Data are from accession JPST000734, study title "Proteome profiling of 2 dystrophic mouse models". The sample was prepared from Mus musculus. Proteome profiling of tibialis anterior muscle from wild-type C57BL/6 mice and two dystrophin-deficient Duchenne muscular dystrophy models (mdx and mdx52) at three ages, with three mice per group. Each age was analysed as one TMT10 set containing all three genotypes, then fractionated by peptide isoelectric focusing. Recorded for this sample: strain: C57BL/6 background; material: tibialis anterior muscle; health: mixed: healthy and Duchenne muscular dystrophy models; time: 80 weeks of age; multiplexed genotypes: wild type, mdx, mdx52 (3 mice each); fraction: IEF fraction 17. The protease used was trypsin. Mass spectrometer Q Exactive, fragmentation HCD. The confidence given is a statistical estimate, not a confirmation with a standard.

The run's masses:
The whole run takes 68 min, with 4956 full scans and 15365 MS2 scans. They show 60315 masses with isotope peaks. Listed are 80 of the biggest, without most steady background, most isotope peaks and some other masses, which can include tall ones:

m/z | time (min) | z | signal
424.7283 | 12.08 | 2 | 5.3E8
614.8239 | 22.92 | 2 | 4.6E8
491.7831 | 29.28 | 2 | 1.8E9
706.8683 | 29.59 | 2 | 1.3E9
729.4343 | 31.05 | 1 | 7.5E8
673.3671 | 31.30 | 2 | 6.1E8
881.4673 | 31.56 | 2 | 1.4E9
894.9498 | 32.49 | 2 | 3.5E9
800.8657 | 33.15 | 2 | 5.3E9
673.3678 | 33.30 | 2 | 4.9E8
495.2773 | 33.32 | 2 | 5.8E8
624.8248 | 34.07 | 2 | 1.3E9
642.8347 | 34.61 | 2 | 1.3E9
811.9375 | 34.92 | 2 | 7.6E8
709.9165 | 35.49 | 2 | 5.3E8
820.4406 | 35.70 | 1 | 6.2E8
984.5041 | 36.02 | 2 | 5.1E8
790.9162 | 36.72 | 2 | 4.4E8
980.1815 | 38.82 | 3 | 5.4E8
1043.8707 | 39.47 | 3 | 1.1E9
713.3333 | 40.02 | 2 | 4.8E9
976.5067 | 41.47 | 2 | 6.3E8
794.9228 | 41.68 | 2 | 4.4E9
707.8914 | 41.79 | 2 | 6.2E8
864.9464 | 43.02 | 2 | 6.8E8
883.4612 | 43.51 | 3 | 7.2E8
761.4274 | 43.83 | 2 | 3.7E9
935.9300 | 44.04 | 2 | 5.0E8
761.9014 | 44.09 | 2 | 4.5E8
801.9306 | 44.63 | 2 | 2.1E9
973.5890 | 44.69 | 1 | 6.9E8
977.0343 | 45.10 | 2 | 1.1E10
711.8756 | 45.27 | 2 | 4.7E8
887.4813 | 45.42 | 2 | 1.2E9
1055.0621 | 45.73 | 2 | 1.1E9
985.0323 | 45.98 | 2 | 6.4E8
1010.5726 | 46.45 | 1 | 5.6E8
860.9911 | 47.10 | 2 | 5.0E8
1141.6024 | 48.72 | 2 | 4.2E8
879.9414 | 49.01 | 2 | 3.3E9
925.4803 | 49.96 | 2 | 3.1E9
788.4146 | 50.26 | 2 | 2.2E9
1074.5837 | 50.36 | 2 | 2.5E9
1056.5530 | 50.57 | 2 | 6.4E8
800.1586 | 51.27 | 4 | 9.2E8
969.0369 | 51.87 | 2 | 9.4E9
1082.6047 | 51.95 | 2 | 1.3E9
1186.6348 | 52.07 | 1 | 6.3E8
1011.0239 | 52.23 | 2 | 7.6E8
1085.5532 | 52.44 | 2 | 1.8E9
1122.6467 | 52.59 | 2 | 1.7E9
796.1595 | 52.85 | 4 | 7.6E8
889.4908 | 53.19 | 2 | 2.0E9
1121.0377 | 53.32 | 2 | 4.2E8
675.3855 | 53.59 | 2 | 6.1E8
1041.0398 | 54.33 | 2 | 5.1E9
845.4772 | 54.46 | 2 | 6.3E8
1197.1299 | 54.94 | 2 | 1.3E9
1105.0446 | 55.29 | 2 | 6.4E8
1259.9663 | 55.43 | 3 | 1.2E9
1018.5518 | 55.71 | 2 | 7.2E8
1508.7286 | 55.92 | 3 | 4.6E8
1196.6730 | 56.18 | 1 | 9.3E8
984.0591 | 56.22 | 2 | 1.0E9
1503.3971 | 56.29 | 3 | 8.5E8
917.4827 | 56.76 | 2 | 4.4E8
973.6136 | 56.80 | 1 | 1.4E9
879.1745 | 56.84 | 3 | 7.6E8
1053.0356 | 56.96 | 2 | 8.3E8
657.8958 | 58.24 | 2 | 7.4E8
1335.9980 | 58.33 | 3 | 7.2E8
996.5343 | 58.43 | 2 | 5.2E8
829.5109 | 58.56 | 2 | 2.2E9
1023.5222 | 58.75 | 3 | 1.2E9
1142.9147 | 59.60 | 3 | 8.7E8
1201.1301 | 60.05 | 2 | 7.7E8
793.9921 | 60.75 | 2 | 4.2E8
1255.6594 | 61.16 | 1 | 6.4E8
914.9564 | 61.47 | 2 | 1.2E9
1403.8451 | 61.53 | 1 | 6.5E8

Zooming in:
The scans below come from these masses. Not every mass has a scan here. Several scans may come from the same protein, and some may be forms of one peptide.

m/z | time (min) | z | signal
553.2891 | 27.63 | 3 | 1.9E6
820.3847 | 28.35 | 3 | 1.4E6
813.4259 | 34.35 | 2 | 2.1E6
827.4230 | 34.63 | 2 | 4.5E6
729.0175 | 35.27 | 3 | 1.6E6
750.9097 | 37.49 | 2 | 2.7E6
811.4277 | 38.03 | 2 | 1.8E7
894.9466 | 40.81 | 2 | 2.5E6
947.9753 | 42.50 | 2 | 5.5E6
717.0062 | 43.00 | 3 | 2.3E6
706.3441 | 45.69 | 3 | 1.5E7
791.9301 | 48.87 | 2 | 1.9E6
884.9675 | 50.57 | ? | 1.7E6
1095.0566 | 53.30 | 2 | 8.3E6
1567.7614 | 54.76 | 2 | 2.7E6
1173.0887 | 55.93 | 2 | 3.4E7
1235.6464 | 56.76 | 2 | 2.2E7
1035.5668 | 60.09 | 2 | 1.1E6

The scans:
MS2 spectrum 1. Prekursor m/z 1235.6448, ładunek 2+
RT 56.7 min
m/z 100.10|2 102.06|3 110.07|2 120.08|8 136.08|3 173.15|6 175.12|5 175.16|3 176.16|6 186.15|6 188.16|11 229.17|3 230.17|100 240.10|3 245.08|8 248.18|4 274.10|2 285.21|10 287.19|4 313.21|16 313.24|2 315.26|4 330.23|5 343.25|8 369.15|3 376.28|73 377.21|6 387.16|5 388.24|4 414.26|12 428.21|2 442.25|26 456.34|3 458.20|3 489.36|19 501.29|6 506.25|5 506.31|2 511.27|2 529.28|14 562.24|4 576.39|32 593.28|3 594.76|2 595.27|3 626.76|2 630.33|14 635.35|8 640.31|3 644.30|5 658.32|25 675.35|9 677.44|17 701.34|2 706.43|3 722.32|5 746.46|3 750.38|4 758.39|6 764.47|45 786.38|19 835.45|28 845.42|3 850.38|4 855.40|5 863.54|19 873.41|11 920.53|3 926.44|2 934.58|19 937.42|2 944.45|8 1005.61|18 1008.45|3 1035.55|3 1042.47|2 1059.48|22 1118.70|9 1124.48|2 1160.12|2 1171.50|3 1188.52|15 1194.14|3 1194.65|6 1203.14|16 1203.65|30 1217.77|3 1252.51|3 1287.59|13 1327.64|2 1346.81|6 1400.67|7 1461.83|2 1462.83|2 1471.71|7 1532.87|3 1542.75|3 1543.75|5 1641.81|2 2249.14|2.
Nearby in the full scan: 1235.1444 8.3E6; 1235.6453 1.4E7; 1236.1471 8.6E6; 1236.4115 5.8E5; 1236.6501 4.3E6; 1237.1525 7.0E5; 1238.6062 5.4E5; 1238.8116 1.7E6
ID: [TMT6plex]-M[Oxidation]ESEQSADEVLAAVSTSLK[TMT6plex] picked at isotope +1
Assignment confidence: almost certain
From: Ectonucleoside triphosphate diphosphohydrolase 1 (Entpd1, P55772)
Explained peaks: 230.17 [intact tag], 376.28 [y1], 764.47 [y5], 576.39 [y3], 1203.65 [parent-CH4SO(2+) isotope], 442.25 [b2-CH4SO], 658.32 [b4-CH4SO], 1059.48 [b8-CH4SO], 489.36 [y2], 863.54 [y6], 786.38 [b5-CH4SO], 934.58 [y7], 1005.61 [y8], 677.44 [y4], 1203.14 [parent-CH4SO(2+)], 1188.52 [b9-CH4SO], 529.28 [b3-CH4SO], 1287.59 [b10-CH4SO], 873.41 [b6-CH4SO], 1118.70 [y9], 944.45 [b7-CH4SO], 1400.67 [b11-CH4SO], 1471.71 [b12-CH4SO], 377.21 [b1], 1346.81 [y11], 1543.75 [b13-CH4SO isotope], 506.25 [b2], 722.32 [b4], 850.38 [b5], 1217.77 [y10], 746.46 [y5-H2O], 593.28 [b3], 102.06 [imm(E)], 1542.75 [b13-CH4SO], 1008.45 [b7], 1252.51 [b9], 1532.87 [y13], 1641.81 [b14-CH4SO], 1462.83 [y12 isotope], 1461.83 [y12], 274.10 [int SAD], 937.42 [b6]

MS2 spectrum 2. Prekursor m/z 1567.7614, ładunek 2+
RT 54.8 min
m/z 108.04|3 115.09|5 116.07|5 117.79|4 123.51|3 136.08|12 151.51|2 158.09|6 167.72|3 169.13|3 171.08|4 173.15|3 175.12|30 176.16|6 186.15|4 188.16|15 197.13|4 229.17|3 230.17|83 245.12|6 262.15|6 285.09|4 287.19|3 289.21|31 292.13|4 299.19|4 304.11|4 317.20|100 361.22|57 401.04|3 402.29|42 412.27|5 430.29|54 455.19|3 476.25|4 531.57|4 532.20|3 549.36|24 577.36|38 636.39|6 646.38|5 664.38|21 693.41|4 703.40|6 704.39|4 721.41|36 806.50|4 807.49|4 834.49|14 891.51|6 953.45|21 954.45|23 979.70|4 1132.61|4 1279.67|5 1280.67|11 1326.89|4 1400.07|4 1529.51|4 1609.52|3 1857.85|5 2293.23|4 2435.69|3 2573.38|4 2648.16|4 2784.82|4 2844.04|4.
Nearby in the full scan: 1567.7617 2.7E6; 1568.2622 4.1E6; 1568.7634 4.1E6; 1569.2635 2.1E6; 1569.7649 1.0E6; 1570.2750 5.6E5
ID: [TMT6plex]-SIFSGIGSTAEPVSQSTTSDYQWDVSR
Assignment confidence: almost certain
From: Protein LYRIC (Mtdh, Q80WJ7)
Explained peaks: 317.20 [b1], 230.17 [intact tag], 361.22 [y3], 430.29 [b2], 402.29 [a2], 577.36 [b3], 721.41 [b5], 289.21 [a1], 175.12 [y1], 549.36 [a3], 954.45 [y7 isotope], 664.38 [b4], 953.45 [y7], 834.49 [b6], 136.08 [imm(Y)], 245.12 [y2-NH3], 703.40 [b5-H2O], 636.39 [a4], 262.15 [y2], 891.51 [b7], 158.09 [y1-NH3], 412.27 [b2-H2O], 1279.67 [b11], 646.38 [b4-H2O], 292.13 [int YQ], 476.25 [y4], 1132.61 [b10-H2O], 197.13 [int PV], 806.50 [a6], 304.11 [int TSD], 169.13 [int PV-CO]

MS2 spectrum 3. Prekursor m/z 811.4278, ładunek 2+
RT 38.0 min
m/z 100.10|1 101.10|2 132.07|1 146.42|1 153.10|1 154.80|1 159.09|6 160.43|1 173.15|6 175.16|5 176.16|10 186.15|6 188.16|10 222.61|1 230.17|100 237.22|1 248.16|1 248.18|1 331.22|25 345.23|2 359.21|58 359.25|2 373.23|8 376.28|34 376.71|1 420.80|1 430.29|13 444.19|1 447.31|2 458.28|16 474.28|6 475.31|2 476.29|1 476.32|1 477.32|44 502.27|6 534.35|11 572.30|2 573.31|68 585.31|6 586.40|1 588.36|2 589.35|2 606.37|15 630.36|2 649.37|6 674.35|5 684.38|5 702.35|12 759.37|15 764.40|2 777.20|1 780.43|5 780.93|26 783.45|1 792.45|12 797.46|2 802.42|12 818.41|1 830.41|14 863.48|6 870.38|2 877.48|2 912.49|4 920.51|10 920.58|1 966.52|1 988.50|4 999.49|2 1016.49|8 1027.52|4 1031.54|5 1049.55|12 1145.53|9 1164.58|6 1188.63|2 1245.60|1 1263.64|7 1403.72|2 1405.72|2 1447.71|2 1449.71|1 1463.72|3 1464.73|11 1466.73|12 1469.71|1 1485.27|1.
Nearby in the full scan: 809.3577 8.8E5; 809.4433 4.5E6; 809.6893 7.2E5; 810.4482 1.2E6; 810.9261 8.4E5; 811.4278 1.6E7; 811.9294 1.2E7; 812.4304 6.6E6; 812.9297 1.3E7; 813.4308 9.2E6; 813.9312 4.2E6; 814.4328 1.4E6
ID: [TMT6plex]-EVDEGAWETK[TMT6plex]
Assignment confidence: almost certain
From: Protein LYRIC (Mtdh, Q80WJ7)
Explained peaks: 230.17 [intact tag], 573.31 [b3], 359.21 [b1], 477.32 [y2], 376.28 [y1], 331.22 [a1], 458.28 [b2], 759.37 [b5], 606.37 [y3], 830.41 [b6], 430.29 [a2], 702.35 [b4], 1049.55 [y7], 792.45 [y4], 802.42 [parent-H2O(2+)], 920.51 [y6], 1145.53 [b8], 1016.49 [b7], 1263.64 [y9], 1164.58 [y8], 863.48 [y5], 159.09 [imm(W)], 1031.54 [y7-H2O], 674.35 [a4], 988.50 [a7], 588.36 [y3-H2O], 359.25 [y1-NH3], 444.19 [int EGAW]

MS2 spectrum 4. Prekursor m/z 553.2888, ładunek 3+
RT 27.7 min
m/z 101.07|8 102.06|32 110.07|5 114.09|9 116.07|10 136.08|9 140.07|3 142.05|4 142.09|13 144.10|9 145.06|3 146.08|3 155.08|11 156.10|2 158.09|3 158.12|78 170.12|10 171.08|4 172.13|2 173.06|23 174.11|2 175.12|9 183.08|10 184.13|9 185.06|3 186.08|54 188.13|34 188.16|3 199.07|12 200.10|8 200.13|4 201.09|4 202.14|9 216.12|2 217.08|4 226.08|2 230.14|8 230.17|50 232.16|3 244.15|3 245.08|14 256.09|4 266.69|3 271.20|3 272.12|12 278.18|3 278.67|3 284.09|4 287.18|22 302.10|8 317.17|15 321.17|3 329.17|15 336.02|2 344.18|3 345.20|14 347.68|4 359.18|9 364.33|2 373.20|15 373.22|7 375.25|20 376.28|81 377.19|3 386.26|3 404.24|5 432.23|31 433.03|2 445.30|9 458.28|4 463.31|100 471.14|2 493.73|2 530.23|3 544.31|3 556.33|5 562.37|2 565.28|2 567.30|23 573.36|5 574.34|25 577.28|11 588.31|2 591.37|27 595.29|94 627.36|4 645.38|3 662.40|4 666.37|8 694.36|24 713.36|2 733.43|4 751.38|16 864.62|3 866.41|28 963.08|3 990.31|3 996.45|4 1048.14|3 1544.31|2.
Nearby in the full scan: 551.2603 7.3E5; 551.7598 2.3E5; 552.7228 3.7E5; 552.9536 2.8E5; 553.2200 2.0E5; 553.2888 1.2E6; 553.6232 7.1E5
ID: unidentified

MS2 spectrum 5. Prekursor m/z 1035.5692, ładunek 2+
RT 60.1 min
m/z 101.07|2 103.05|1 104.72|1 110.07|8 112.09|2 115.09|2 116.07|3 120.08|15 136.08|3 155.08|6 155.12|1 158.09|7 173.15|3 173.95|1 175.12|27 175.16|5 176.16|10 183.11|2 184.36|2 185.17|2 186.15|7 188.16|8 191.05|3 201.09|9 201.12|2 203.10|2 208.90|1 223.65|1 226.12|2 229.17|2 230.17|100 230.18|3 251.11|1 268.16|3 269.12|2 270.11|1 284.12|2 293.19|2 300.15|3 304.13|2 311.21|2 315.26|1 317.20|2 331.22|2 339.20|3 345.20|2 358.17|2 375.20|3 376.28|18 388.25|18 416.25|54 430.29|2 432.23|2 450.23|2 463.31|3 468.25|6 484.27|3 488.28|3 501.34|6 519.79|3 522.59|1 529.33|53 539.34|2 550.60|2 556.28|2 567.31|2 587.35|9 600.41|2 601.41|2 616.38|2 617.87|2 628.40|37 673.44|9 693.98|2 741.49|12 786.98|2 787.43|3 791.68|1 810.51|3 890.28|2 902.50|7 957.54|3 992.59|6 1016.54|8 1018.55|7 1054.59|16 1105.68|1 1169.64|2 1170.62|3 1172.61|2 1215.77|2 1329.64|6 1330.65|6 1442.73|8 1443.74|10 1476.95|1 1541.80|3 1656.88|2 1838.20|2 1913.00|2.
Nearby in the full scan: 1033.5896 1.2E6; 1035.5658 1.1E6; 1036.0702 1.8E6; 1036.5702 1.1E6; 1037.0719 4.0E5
ID: [TMT6plex]-WLVLC[Carbamidomethyl]N[Deamidated]PGLAEVIAER
Assignment confidence: almost certain
From: Glycogen phosphorylase, muscle form (Pygm, Q9WUB3)
Explained peaks: 230.17 [intact tag], 416.25 [b1], 529.33 [b2], 628.40 [b3], 175.12 [y1], 388.25 [a1], 1054.59 [y10], 741.49 [b4], 1443.74 [y13 isotope], 587.35 [y5], 201.09 [int AE], 1016.54 [b6], 1442.73 [y13], 158.09 [y1-NH3], 1330.65 [y12 isotope], 468.25 [int PGLAE], 155.08 [int PG], 501.34 [a2], 1329.64 [y12], 488.28 [y4], 1541.80 [y14], 957.54 [y9], 300.15 [int AEV], 339.20 [int PGLA], 787.43 [y7], 268.16 [int PGL], 375.20 [y3], 1170.62 [b8], 600.41 [a3], 112.09 [imm(R-NH3)], 567.31 [int PGLAEV], 358.17 [y3-NH3], 270.11 [int N[Deamidated]PG]

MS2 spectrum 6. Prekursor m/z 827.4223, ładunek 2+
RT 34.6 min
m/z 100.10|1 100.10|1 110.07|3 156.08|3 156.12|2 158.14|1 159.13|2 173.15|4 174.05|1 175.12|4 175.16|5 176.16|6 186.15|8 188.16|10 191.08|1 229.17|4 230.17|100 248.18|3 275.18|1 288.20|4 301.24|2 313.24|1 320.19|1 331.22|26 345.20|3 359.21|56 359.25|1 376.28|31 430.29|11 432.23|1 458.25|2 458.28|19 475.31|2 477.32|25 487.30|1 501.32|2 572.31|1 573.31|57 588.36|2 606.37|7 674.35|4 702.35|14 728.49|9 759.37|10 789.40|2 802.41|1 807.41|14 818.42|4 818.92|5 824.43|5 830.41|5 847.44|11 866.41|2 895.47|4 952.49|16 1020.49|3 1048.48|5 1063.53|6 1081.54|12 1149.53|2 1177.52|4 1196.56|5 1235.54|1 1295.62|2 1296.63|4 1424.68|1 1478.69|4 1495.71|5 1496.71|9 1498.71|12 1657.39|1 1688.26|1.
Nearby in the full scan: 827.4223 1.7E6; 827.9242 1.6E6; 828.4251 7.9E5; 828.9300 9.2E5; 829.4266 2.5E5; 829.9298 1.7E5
Compared with scan 3, this peptide measures about 31.99 Da heavier. The peaks in common include scan 3's b2, b3, b4, b5, b6, y1, y2 and y3. Shifted by that mass: scan 3's b7 to 1048.48, b8 to 1177.52, y4 to 824.43, y5 to 895.47, y6 to 952.49.
ID: [TMT6plex]-EVDEGAW[Dioxidation]ETK[TMT6plex]
Assignment confidence: highly likely
From: Protein LYRIC (Mtdh, Q80WJ7)
Explained peaks: 230.17 [intact tag], 573.31 [b3], 359.21 [b1], 376.28 [y1], 331.22 [a1], 477.32 [y2], 458.28 [b2], 952.49 [y6], 807.41 [y4-NH3], 702.35 [b4], 1081.54 [y7], 430.29 [a2], 759.37 [b5], 606.37 [y3], 1063.53 [y7-H2O], 830.41 [b6], 818.92 [parent-H2O(2+) isotope], 1048.48 [b7], 1196.56 [y8], 824.43 [y4], 818.42 [parent-H2O(2+)], 1177.52 [b8], 674.35 [a4], 895.47 [y5], 1020.49 [a7], 588.36 [y3-H2O], 1295.62 [y9], 1149.53 [a8], 802.41 [a6], 359.25 [y1-NH3]

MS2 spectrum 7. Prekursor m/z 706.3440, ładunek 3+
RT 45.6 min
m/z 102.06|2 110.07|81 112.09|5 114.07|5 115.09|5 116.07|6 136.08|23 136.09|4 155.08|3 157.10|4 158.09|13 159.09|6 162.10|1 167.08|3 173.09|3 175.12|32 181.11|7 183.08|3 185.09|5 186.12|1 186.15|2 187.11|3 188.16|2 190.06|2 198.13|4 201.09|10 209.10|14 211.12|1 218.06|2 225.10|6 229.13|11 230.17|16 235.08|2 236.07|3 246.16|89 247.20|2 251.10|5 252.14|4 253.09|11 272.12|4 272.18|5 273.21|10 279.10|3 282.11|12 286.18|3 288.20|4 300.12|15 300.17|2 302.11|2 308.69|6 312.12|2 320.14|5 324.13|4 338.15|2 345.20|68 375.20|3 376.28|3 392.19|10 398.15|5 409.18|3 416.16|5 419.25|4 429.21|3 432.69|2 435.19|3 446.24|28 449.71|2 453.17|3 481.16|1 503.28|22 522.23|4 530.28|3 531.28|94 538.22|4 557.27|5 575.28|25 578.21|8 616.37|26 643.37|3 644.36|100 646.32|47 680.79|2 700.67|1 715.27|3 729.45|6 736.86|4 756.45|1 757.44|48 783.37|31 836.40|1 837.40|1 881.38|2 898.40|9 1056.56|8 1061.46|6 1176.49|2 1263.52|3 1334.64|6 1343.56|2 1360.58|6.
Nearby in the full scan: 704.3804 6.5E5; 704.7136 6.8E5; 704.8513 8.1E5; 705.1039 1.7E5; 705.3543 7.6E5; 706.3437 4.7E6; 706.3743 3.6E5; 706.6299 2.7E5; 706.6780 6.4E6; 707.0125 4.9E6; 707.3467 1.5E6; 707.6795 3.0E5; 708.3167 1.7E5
ID: [TMT6plex]-DWILPSDYDHAEAEAR
Assignment confidence: almost certain
From: Calumenin (Calu, O35887)
Explained peaks: 644.36 [b3], 531.28 [b2], 246.16 [y2], 110.07 [imm(H)], 345.20 [b1], 757.44 [b4], 646.32 [y6], 175.12 [y1], 783.37 [y7], 446.24 [y4], 616.37 [a3], 575.28 [y5], 136.08 [imm(Y)], 503.28 [a2], 230.17 [intact tag], 300.12 [int PSD], 209.10 [int HA], 158.09 [y1-NH3], 282.11 [int PSD-H2O], 253.09 [int DH], 229.13 [y2-NH3], 392.19 [y7(2+)], 201.09 [int AE], 898.40 [y8], 578.21 [int PSDYD], 1056.56 [b7], 181.11 [int HA-CO], 159.09 [imm(W)], 1360.58 [y12], 1061.46 [y9], 225.10 [int DH-CO], 1334.64 [b9], 729.45 [a4], 557.27 [y5-H2O], 320.14 [int HAE-H2O], 272.18 [int WI-CO], 112.09 [imm(R-NH3)], 416.16 [int YDH], 185.09 [int PS], 251.10 [int DY-CO], 272.12 [int AEA], 157.10 [int PS-CO], 324.13 [int DHA], 522.23 [y9-H2O(2+)], 167.08 [int PS-H2O], 183.08 [int AE-H2O], 715.27 [int PSDYDH], 279.10 [int DY], 1263.52 [y11], 409.18 [int HAEA], 453.17 [int DHAE], 173.09 [int AE-CO], 375.20 [y3], 429.21 [y4-NH3], 680.79 [y12(2+)], 300.17 [int WI], 449.71 [y8(2+)], 1176.49 [y10], 338.15 [int HAE], 102.06 [imm(E)], 881.38 [y8-NH3], 1343.56 [y12-NH3], 481.16 [int SDYD], 836.40 [b12(2+)], 700.67 [parent-NH3(3+)]

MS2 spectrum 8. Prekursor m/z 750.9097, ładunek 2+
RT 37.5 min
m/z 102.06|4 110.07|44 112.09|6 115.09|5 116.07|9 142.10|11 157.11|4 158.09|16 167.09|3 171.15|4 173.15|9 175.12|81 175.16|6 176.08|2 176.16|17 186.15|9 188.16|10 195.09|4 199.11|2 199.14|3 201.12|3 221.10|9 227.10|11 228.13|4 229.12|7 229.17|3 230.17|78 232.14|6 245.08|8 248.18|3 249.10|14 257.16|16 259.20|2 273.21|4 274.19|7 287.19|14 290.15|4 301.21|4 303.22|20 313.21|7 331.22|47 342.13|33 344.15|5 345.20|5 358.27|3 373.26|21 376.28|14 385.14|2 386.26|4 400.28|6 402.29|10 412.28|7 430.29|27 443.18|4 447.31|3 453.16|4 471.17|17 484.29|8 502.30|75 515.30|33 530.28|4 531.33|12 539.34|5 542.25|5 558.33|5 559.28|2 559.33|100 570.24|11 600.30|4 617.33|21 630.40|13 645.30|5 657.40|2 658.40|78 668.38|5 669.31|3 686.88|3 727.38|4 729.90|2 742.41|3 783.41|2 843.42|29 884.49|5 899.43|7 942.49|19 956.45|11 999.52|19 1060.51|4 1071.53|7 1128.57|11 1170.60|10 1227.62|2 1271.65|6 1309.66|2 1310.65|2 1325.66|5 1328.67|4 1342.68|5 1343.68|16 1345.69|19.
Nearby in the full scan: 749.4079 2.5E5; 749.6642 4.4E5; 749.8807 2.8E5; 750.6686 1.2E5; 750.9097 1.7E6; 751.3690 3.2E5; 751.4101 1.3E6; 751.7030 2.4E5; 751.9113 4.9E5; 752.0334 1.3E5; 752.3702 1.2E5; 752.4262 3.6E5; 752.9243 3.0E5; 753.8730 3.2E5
ID: [TMT6plex]-TVEVPEDEVVR
Assignment confidence: almost certain
From: Protein LYRIC (Mtdh, Q80WJ7)
Explained peaks: 559.33 [b3], 175.12 [y1], 658.40 [b4], 230.17 [intact tag], 502.30 [y4], 331.22 [b1], 342.13 [int PED], 843.42 [y7], 430.29 [b2], 617.33 [y5], 373.26 [y3], 303.22 [a1], 942.49 [y8], 999.52 [b7], 471.17 [int PEDE], 158.09 [y1-NH3], 257.16 [y2-NH3], 630.40 [a4], 531.33 [a3], 1128.57 [b8], 570.24 [int PEDEV], 227.10 [int PE], 402.29 [a2], 1170.60 [y10], 245.08 [int ED], 484.29 [y4-H2O], 229.12 [int VE], 1071.53 [y9], 274.19 [y2], 412.28 [b2-H2O], 112.09 [imm(R-NH3)], 884.49 [b6], 344.15 [int DEV], 600.30 [y5-NH3], 171.15 [int VV-CO], 157.11 [y1-H2O], 102.06 [imm(E)], 201.12 [int VE-CO], 199.14 [int VV], 669.31 [int PEDEVV], 1227.62 [b9], 199.11 [int PE-CO]

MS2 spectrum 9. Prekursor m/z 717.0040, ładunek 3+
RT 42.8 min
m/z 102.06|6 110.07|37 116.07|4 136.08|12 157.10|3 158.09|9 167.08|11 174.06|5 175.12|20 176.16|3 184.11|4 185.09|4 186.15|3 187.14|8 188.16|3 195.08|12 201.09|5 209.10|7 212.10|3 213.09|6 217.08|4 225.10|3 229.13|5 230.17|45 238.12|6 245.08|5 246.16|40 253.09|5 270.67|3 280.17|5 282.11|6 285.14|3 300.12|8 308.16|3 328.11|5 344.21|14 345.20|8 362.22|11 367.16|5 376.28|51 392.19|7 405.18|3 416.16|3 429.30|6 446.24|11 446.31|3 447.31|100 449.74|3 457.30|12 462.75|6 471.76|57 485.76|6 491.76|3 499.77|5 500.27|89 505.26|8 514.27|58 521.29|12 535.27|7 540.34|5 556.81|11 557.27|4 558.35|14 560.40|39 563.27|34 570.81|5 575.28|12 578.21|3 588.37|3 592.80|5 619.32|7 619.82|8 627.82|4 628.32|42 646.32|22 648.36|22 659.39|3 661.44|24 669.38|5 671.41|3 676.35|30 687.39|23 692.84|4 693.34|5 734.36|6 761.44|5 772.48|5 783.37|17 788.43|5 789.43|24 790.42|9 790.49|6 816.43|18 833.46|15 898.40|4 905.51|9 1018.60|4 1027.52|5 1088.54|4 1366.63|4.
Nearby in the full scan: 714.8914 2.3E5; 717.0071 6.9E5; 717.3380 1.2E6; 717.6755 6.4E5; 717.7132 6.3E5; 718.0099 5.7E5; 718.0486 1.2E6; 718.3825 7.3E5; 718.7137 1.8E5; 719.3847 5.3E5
Against scan 7, the neutral mass is about 31.98 Da heavier. Shared peaks include scan 7's y1, y2, y4, y5, y6, y7, y7(2+) and y8. Moved by the same mass: scan 7's b2 to 563.27, b3 to 676.35, b4 to 789.43, b7 to 1088.54, b9 to 1366.63.
ID: [TMT6plex]-DW[Dioxidation]ILPSDYDHAEAEAR
Assignment confidence: highly likely
From: Calumenin (Calu, O35887)
Explained peaks: 230.17 [intact tag], 246.16 [y2], 110.07 [imm(H)], 563.27 [b2], 676.35 [b3], 789.43 [b4], 648.36 [a3], 646.32 [y6], 175.12 [y1], 783.37 [y7], 136.08 [imm(Y)], 575.28 [y5], 446.24 [y4], 158.09 [y1-NH3], 300.12 [int PSD], 345.20 [b1], 392.19 [y7(2+)], 535.27 [a2], 102.06 [imm(E)], 282.11 [int PSD-H2O], 229.13 [y2-NH3], 761.44 [a4], 1088.54 [b7], 557.27 [y5-H2O], 898.40 [y8], 1366.63 [b9], 416.16 [int YDH], 578.21 [int PSDYD]

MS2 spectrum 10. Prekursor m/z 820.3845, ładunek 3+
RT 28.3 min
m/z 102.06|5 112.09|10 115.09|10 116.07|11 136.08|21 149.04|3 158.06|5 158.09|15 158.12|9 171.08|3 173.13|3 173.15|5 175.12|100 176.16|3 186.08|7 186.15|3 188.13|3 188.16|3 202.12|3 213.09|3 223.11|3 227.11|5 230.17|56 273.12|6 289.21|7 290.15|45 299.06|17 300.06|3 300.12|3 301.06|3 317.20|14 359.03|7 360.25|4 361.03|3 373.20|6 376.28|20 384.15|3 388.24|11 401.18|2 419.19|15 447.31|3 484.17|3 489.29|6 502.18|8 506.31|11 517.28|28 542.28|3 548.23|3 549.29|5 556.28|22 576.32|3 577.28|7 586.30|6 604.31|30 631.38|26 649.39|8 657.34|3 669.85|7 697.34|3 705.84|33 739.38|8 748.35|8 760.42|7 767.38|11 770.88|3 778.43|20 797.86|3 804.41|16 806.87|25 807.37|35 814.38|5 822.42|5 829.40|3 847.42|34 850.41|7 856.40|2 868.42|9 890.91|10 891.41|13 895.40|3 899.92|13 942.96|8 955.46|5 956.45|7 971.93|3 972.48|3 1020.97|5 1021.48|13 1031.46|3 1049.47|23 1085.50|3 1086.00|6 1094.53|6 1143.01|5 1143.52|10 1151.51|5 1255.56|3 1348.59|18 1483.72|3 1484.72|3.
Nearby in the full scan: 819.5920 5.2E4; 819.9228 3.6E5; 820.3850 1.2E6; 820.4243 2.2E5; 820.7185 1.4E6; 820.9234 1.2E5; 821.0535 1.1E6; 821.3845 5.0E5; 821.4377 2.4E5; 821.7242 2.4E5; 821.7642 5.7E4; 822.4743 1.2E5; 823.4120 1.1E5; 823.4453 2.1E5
ID: [TMT6plex]-SAESYTSRPSDSDVSLEEDR
Assignment confidence: almost certain
From: Voltage-dependent L-type calcium channel subunit beta-1 (Cacnb1, Q8R3Z5)
Explained peaks: 175.12 [y1], 230.17 [intact tag], 290.15 [y2], 807.37 [b13(2+) isotope], 847.42 [y7], 705.84 [b11(2+)], 604.31 [b4], 517.28 [b3], 806.87 [b13(2+)], 1049.47 [y9], 556.28 [b8(2+)], 136.08 [imm(Y)], 1348.59 [y12], 419.19 [y3], 158.09 [y1-NH3], 317.20 [b1], 891.41 [b15-H2O(2+) isotope], 899.92 [b15(2+)], 767.38 [b5], 388.24 [b2], 112.09 [imm(R-NH3)], 890.91 [b15-H2O(2+)], 868.42 [b6], 748.35 [y6], 739.38 [a5], 502.18 [int PSDSD], 850.41 [b6-H2O], 289.21 [a1], 956.45 [b16(2+)], 273.12 [y2-NH3], 586.30 [b4-H2O], 489.29 [a3], 1094.53 [b8-NH3], 1086.00 [b18(2+) isotope], 1020.97 [b17(2+)], 814.38 [parent-H2O(3+)], 1143.01 [b19(2+)], 955.46 [b7], 102.06 [imm(E)], 360.25 [a2], 1085.50 [b18(2+)], 300.12 [int PSD], 548.23 [y4], 576.32 [a4], 1031.46 [y9-H2O], 971.93 [y17(2+)], 829.40 [y7-H2O], 797.86 [b13-H2O(2+)], 401.18 [y3-H2O], 856.40 [b14(2+)]

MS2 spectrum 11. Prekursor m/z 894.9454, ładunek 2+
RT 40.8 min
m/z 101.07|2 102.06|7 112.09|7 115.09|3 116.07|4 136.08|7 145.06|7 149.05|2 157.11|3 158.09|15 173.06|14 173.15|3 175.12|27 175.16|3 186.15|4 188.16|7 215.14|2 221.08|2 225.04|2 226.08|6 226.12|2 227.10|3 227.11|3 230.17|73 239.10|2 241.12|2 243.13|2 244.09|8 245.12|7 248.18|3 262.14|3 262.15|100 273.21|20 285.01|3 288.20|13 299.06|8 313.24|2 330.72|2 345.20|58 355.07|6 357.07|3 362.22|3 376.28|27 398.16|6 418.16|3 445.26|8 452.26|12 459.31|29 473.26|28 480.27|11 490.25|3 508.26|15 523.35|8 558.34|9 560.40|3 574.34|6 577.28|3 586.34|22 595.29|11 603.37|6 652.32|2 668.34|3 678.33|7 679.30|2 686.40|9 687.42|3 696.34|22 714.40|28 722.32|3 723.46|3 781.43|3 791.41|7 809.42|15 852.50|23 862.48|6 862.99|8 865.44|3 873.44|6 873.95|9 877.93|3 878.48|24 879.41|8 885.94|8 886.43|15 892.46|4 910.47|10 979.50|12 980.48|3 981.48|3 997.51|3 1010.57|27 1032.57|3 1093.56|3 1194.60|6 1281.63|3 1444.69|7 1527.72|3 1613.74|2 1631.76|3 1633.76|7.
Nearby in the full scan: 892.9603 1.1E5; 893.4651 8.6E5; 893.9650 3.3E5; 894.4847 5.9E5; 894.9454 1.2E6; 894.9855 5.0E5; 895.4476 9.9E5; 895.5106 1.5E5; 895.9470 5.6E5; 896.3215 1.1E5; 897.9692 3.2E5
ID: [TMT6plex]-DYSTLTSLSSQDSR
Assignment confidence: almost certain
From: Integrin beta-4 (Itgb4, A2A863)
Explained peaks: 262.15 [y2], 230.17 [intact tag], 345.20 [b1], 175.12 [y1], 696.34 [b4], 886.43 [parent-NH3(2+)], 809.42 [b5], 158.09 [y1-NH3], 508.26 [b2], 979.50 [b7-H2O], 595.29 [b3], 480.27 [a2], 910.47 [b6], 879.41 [y8], 885.94 [parent-H2O(2+)], 1444.69 [y13], 678.33 [b4-H2O], 791.41 [b5-H2O], 245.12 [y2-NH3], 136.08 [imm(Y)], 112.09 [imm(R-NH3)], 1194.60 [y11], 892.46 [b6-H2O], 668.34 [a4], 781.43 [a5], 997.51 [b7], 157.11 [y1-H2O], 490.25 [b2-H2O], 577.28 [b3-H2O], 1281.63 [y12], 418.16 [int SSQD], 679.30 [y6], 101.07 [imm(Q)]

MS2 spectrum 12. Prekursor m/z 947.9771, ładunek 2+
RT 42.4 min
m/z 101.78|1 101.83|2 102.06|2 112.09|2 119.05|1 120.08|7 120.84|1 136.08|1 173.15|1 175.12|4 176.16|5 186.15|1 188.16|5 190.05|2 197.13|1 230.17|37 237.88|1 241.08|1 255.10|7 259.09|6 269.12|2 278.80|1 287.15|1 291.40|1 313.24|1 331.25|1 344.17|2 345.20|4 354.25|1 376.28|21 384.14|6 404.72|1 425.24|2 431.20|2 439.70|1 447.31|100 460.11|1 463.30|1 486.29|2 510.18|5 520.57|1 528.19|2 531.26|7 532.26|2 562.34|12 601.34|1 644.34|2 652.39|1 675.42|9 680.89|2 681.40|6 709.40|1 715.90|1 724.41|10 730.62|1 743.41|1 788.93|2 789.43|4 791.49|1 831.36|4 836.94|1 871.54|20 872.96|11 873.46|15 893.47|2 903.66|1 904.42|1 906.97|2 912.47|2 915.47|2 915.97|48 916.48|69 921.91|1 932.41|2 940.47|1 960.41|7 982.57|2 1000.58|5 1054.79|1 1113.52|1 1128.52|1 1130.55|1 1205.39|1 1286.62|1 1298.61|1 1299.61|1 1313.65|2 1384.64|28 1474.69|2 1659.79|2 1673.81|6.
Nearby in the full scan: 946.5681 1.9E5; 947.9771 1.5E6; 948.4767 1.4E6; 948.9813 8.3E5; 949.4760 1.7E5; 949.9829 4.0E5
ID: [Acetyl]-M[Oxidation]EESGFREPVLDAK[TMT6plex]
Assignment confidence: almost certain
From: COMM domain-containing protein 6 (Commd6, Q3V4B5)
Explained peaks: 447.31 [y2], 916.48 [parent-CH4SO(2+) isotope], 915.97 [parent-CH4SO(2+)], 230.17 [intact tag], 1384.64 [b12-CH4SO], 376.28 [y1], 871.54 [y6], 562.34 [y3], 724.41 [y11(2+)], 675.42 [y4], 120.08 [imm(F)], 255.10 [b2-CH4SO], 960.41 [b8-CH4SO], 384.14 [b3-CH4SO], 1000.58 [y7], 831.36 [b7-CH4SO], 190.05 [b1], 102.06 [imm(E)], 680.89 [y10(2+)], 112.09 [imm(R-NH3)], 982.57 [y7-H2O], 788.93 [y12(2+)], 425.24 [int PVLD], 652.39 [y9(2+)], 715.90 [y11-NH3(2+)]

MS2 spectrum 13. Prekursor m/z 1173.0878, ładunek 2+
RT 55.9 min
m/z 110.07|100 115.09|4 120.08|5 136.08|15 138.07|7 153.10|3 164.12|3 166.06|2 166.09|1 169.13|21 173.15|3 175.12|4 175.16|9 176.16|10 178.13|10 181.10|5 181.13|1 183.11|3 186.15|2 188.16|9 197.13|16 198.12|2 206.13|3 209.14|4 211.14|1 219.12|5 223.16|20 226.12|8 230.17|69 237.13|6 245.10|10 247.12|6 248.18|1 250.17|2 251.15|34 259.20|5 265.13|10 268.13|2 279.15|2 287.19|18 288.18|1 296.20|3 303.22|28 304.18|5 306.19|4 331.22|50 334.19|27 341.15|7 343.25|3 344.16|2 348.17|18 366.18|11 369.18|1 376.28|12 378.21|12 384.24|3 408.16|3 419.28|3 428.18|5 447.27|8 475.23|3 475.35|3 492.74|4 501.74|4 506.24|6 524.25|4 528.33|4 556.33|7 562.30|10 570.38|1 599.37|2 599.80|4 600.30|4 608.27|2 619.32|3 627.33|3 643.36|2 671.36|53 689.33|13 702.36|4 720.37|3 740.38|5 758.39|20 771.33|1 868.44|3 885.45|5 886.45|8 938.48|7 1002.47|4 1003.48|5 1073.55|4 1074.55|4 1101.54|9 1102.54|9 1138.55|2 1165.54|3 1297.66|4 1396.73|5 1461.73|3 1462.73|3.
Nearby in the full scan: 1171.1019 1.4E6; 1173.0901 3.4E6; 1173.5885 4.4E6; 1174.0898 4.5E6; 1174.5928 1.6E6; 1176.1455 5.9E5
ID: [TMT6plex]-TPQDSPM[Oxidation]YPVVPVHLDGTF
Assignment confidence: almost certain
From: Eosinophil cationic protein 1 (Ear1, P97426) (or a close relative)
Explained peaks: 110.07 [imm(H)], 230.17 [intact tag], 671.36 [b4], 331.22 [b1], 303.22 [a1], 334.19 [int PVH], 758.39 [b5], 136.08 [imm(Y)], 689.33 [y6], 366.18 [int HLD], 562.30 [int PVHLD], 1102.54 [b8-CH4SO isotope], 1101.54 [b8-CH4SO], 447.27 [int PVHL], 341.15 [int PQD], 556.33 [b3], 938.48 [b7-CH4SO], 120.08 [imm(F)], 740.38 [b5-H2O], 428.18 [int PQDS], 885.45 [y8], 1396.73 [b11-CH4SO], 1297.66 [b10-CH4SO], 528.33 [a3], 1002.47 [b7], 1165.54 [b8], 408.16 [int PM[Oxidation]Y], 296.20 [int PVV], 619.32 [int PVHLDG], 643.36 [a4], 166.09 [y1]

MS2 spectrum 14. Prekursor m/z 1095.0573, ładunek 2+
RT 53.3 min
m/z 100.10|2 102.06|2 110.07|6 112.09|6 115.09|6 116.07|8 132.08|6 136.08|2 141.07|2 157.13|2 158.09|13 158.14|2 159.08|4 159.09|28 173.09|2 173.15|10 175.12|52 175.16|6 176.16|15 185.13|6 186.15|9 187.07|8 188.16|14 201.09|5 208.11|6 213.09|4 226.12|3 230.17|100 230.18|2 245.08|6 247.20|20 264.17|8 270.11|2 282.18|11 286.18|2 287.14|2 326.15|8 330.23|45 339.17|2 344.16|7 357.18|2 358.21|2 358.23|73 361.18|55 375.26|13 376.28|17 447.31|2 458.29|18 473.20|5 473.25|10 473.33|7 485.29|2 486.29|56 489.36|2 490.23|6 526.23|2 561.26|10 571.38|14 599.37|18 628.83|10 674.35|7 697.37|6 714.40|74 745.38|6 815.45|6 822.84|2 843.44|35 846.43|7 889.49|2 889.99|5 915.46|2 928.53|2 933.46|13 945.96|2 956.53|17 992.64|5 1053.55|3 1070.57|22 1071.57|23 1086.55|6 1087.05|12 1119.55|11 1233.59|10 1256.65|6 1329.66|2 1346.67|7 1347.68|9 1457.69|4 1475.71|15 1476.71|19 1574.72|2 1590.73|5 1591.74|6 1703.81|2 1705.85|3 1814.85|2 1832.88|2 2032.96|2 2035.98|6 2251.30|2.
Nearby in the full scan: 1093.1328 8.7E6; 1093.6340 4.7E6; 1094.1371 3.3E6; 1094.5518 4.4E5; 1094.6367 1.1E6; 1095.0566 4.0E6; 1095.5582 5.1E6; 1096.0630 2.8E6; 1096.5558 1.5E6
ID: [TMT6plex]-QQLDELNWSTALAEGER
Assignment confidence: almost certain
From: Synemin (Synm, Q70IV5)
Explained peaks: 230.17 [intact tag], 714.40 [b4], 358.23 [b1], 486.29 [b2], 361.18 [y3], 175.12 [y1], 330.23 [a1], 843.44 [b5], 159.09 [imm(W)], 1071.57 [b7 isotope], 1070.57 [b7], 1476.71 [y13 isotope], 458.29 [a2], 599.37 [b3], 956.53 [b6], 1475.71 [y13], 571.38 [a3], 158.09 [y1-NH3], 933.46 [y9], 1087.05 [parent-NH3(2+) isotope], 1119.55 [y10], 1233.59 [y11], 561.26 [y5], 1347.68 [y12 isotope], 187.07 [int EG], 1346.67 [y12], 674.35 [y6], 846.43 [y8], 344.16 [y3-NH3], 1086.55 [parent-NH3(2+)], 1256.65 [b8], 112.09 [imm(R-NH3)], 815.45 [a5], 1591.74 [y14 isotope], 245.08 [int DE], 745.38 [y7], 490.23 [y4], 697.37 [b4-NH3], 185.13 [int AL], 473.20 [y4-NH3], 201.09 [int AE], 1590.73 [y14], 159.08 [int EG-CO], 1457.69 [y13-H2O], 1053.55 [b7-NH3], 173.09 [int TA], 102.06 [imm(E)], 928.53 [a6], 1703.81 [y15], 287.14 [y2-NH3], 357.18 [int QLD], 157.13 [int AL-CO], 1814.85 [y16-NH3], 915.46 [y9-H2O], 286.18 [int TAL]

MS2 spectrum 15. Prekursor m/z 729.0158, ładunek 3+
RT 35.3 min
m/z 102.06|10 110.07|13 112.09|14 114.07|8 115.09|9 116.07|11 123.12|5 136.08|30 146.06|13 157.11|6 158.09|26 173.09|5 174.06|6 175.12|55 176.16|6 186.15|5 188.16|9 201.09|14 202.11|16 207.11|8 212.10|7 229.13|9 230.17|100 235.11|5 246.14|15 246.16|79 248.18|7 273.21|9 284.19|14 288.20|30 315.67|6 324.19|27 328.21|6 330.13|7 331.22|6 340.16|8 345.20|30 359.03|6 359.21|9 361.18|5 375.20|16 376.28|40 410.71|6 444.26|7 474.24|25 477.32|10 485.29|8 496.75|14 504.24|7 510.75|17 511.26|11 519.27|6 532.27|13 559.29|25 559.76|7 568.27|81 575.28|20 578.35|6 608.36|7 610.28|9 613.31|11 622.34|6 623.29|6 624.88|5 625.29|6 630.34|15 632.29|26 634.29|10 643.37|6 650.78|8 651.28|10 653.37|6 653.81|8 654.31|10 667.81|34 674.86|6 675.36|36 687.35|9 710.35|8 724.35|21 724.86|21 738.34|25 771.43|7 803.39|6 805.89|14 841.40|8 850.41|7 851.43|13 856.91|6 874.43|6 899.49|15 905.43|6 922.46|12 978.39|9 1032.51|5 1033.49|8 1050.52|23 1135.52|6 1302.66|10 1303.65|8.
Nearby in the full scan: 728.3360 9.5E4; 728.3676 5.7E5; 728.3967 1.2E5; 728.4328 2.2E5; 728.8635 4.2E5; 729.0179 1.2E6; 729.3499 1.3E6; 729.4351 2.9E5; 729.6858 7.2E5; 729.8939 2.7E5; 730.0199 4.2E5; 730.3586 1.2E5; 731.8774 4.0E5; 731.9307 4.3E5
ID: [TMT6plex]-EDRW[Trp->Kynurenin]AEDQALYAEEAR
Assignment confidence: highly likely
From: Synemin (Synm, Q70IV5)
Explained peaks: 230.17 [intact tag], 568.27 [b7(2+)], 246.16 [y2], 175.12 [y1], 667.81 [b9(2+)], 136.08 [imm(Y)], 632.29 [b8(2+)], 158.09 [y1-NH3], 738.34 [y6], 474.24 [b2], 1050.52 [y9], 724.86 [b10(2+) isotope], 724.35 [b10(2+)], 575.28 [y5], 510.75 [b6(2+)], 375.20 [y3], 630.34 [b3], 201.09 [int AE], 112.09 [imm(R-NH3)], 805.89 [b11(2+)], 851.43 [y7], 922.46 [y8], 613.31 [b3-NH3], 102.06 [imm(E)], 359.21 [b1], 229.13 [y2-NH3], 207.11 [int YA-CO], 841.40 [b12(2+)], 1033.49 [y9-NH3], 504.24 [y4], 330.13 [int AEE], 157.11 [y1-H2O], 315.67 [b3(2+)], 331.22 [a1], 410.71 [b4(2+)], 803.39 [b4-NH3], 905.43 [y8-NH3], 874.43 [b5-NH3], 623.29 [b8-H2O(2+)], 1135.52 [b7], 173.09 [int AE-CO], 1032.51 [y9-H2O], 235.11 [int YA]

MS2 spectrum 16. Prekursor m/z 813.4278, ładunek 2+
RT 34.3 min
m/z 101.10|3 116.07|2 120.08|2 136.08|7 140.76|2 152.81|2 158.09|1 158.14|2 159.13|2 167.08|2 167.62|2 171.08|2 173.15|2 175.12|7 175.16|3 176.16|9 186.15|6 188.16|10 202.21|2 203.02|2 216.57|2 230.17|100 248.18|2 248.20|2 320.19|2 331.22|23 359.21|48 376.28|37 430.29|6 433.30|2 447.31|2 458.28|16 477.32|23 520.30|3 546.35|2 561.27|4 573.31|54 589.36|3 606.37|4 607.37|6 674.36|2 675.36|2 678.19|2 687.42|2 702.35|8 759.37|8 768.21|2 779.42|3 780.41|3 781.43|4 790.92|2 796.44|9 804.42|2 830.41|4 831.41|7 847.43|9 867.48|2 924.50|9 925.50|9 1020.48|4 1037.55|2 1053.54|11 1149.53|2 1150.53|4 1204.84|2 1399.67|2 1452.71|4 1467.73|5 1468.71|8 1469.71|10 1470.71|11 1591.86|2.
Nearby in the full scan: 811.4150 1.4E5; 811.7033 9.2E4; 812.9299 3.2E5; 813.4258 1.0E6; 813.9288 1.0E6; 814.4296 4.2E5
Relative to scan 3, the neutral mass is about 4.00 Da heavier. The peaks in common include that scan's b2, b3, b4, b5, b6, y1, y2 and y3. Moved by the same mass: scan 3's b7 to 1020.48, b8 to 1149.53, y4 to 796.44, y5 to 867.48, y6 to 924.50.
ID: [TMT6plex]-EVDEGAW[Trp->Kynurenin]ETK[TMT6plex]
Assignment confidence: highly likely
From: Protein LYRIC (Mtdh, Q80WJ7)
Explained peaks: 230.17 [intact tag], 573.31 [b3], 359.21 [b1], 376.28 [y1], 331.22 [a1], 477.32 [y2], 458.28 [b2], 1053.54 [y7], 796.44 [y4], 925.50 [y6 isotope], 924.50 [y6], 759.37 [b5], 702.35 [b4], 430.29 [a2], 1020.48 [b7], 830.41 [b6], 606.37 [y3], 780.41 [y4-NH3 isotope], 779.42 [y4-NH3], 804.42 [parent-H2O(2+)], 674.36 [a4], 1149.53 [b8], 867.48 [y5]

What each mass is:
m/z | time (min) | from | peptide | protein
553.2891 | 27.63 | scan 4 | not assigned | -
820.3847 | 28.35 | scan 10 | [TMT6plex]-SAESYTSRPSDSDVSLEEDR | Cacnb1
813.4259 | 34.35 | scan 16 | [TMT6plex]-EVDEGAW[Trp->Kynurenin]ETK[TMT6plex] | Mtdh
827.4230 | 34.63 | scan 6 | [TMT6plex]-EVDEGAW[Dioxidation]ETK[TMT6plex] | Mtdh
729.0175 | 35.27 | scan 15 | [TMT6plex]-EDRW[Trp->Kynurenin]AEDQALYAEEAR | Synm
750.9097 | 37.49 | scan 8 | [TMT6plex]-TVEVPEDEVVR | Mtdh
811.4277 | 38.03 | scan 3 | [TMT6plex]-EVDEGAWETK[TMT6plex] | Mtdh
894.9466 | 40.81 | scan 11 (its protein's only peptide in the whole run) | [TMT6plex]-DYSTLTSLSSQDSR | Itgb4 (rests on one peptide)
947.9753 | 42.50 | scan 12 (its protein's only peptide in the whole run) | [Acetyl]-M[Oxidation]EESGFREPVLDAK[TMT6plex] | Commd6 (rests on one peptide)
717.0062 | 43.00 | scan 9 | [TMT6plex]-DW[Dioxidation]ILPSDYDHAEAEAR | Calu
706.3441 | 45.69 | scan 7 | [TMT6plex]-DWILPSDYDHAEAEAR | Calu
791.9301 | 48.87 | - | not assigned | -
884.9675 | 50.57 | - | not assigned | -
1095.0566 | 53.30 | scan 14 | [TMT6plex]-QQLDELNWSTALAEGER | Synm
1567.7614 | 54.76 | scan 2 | [TMT6plex]-SIFSGIGSTAEPVSQSTTSDYQWDVSR | Mtdh
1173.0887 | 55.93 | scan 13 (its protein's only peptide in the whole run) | [TMT6plex]-TPQDSPM[Oxidation]YPVVPVHLDGTF | Ear1 (or a close relative) (rests on one peptide)
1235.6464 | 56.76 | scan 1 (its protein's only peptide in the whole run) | [TMT6plex]-M[Oxidation]ESEQSADEVLAAVSTSLK[TMT6plex] picked at isotope +1 | Entpd1 (rests on one peptide)
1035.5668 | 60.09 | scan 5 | [TMT6plex]-WLVLC[Carbamidomethyl]N[Deamidated]PGLAEVIAER | Pygm

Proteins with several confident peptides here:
- Scans 2, 3, 6, 8 and 16: 3 peptides of Protein LYRIC (Mtdh, Q80WJ7). These scans cover residues 131-141, 185-194 and 341-367 of its 579 residues.
- Scans 14 and 15: 2 peptides of Synemin (Synm, Q70IV5). These scans cover residues 50-65 and 69-85 of its 1561 residues.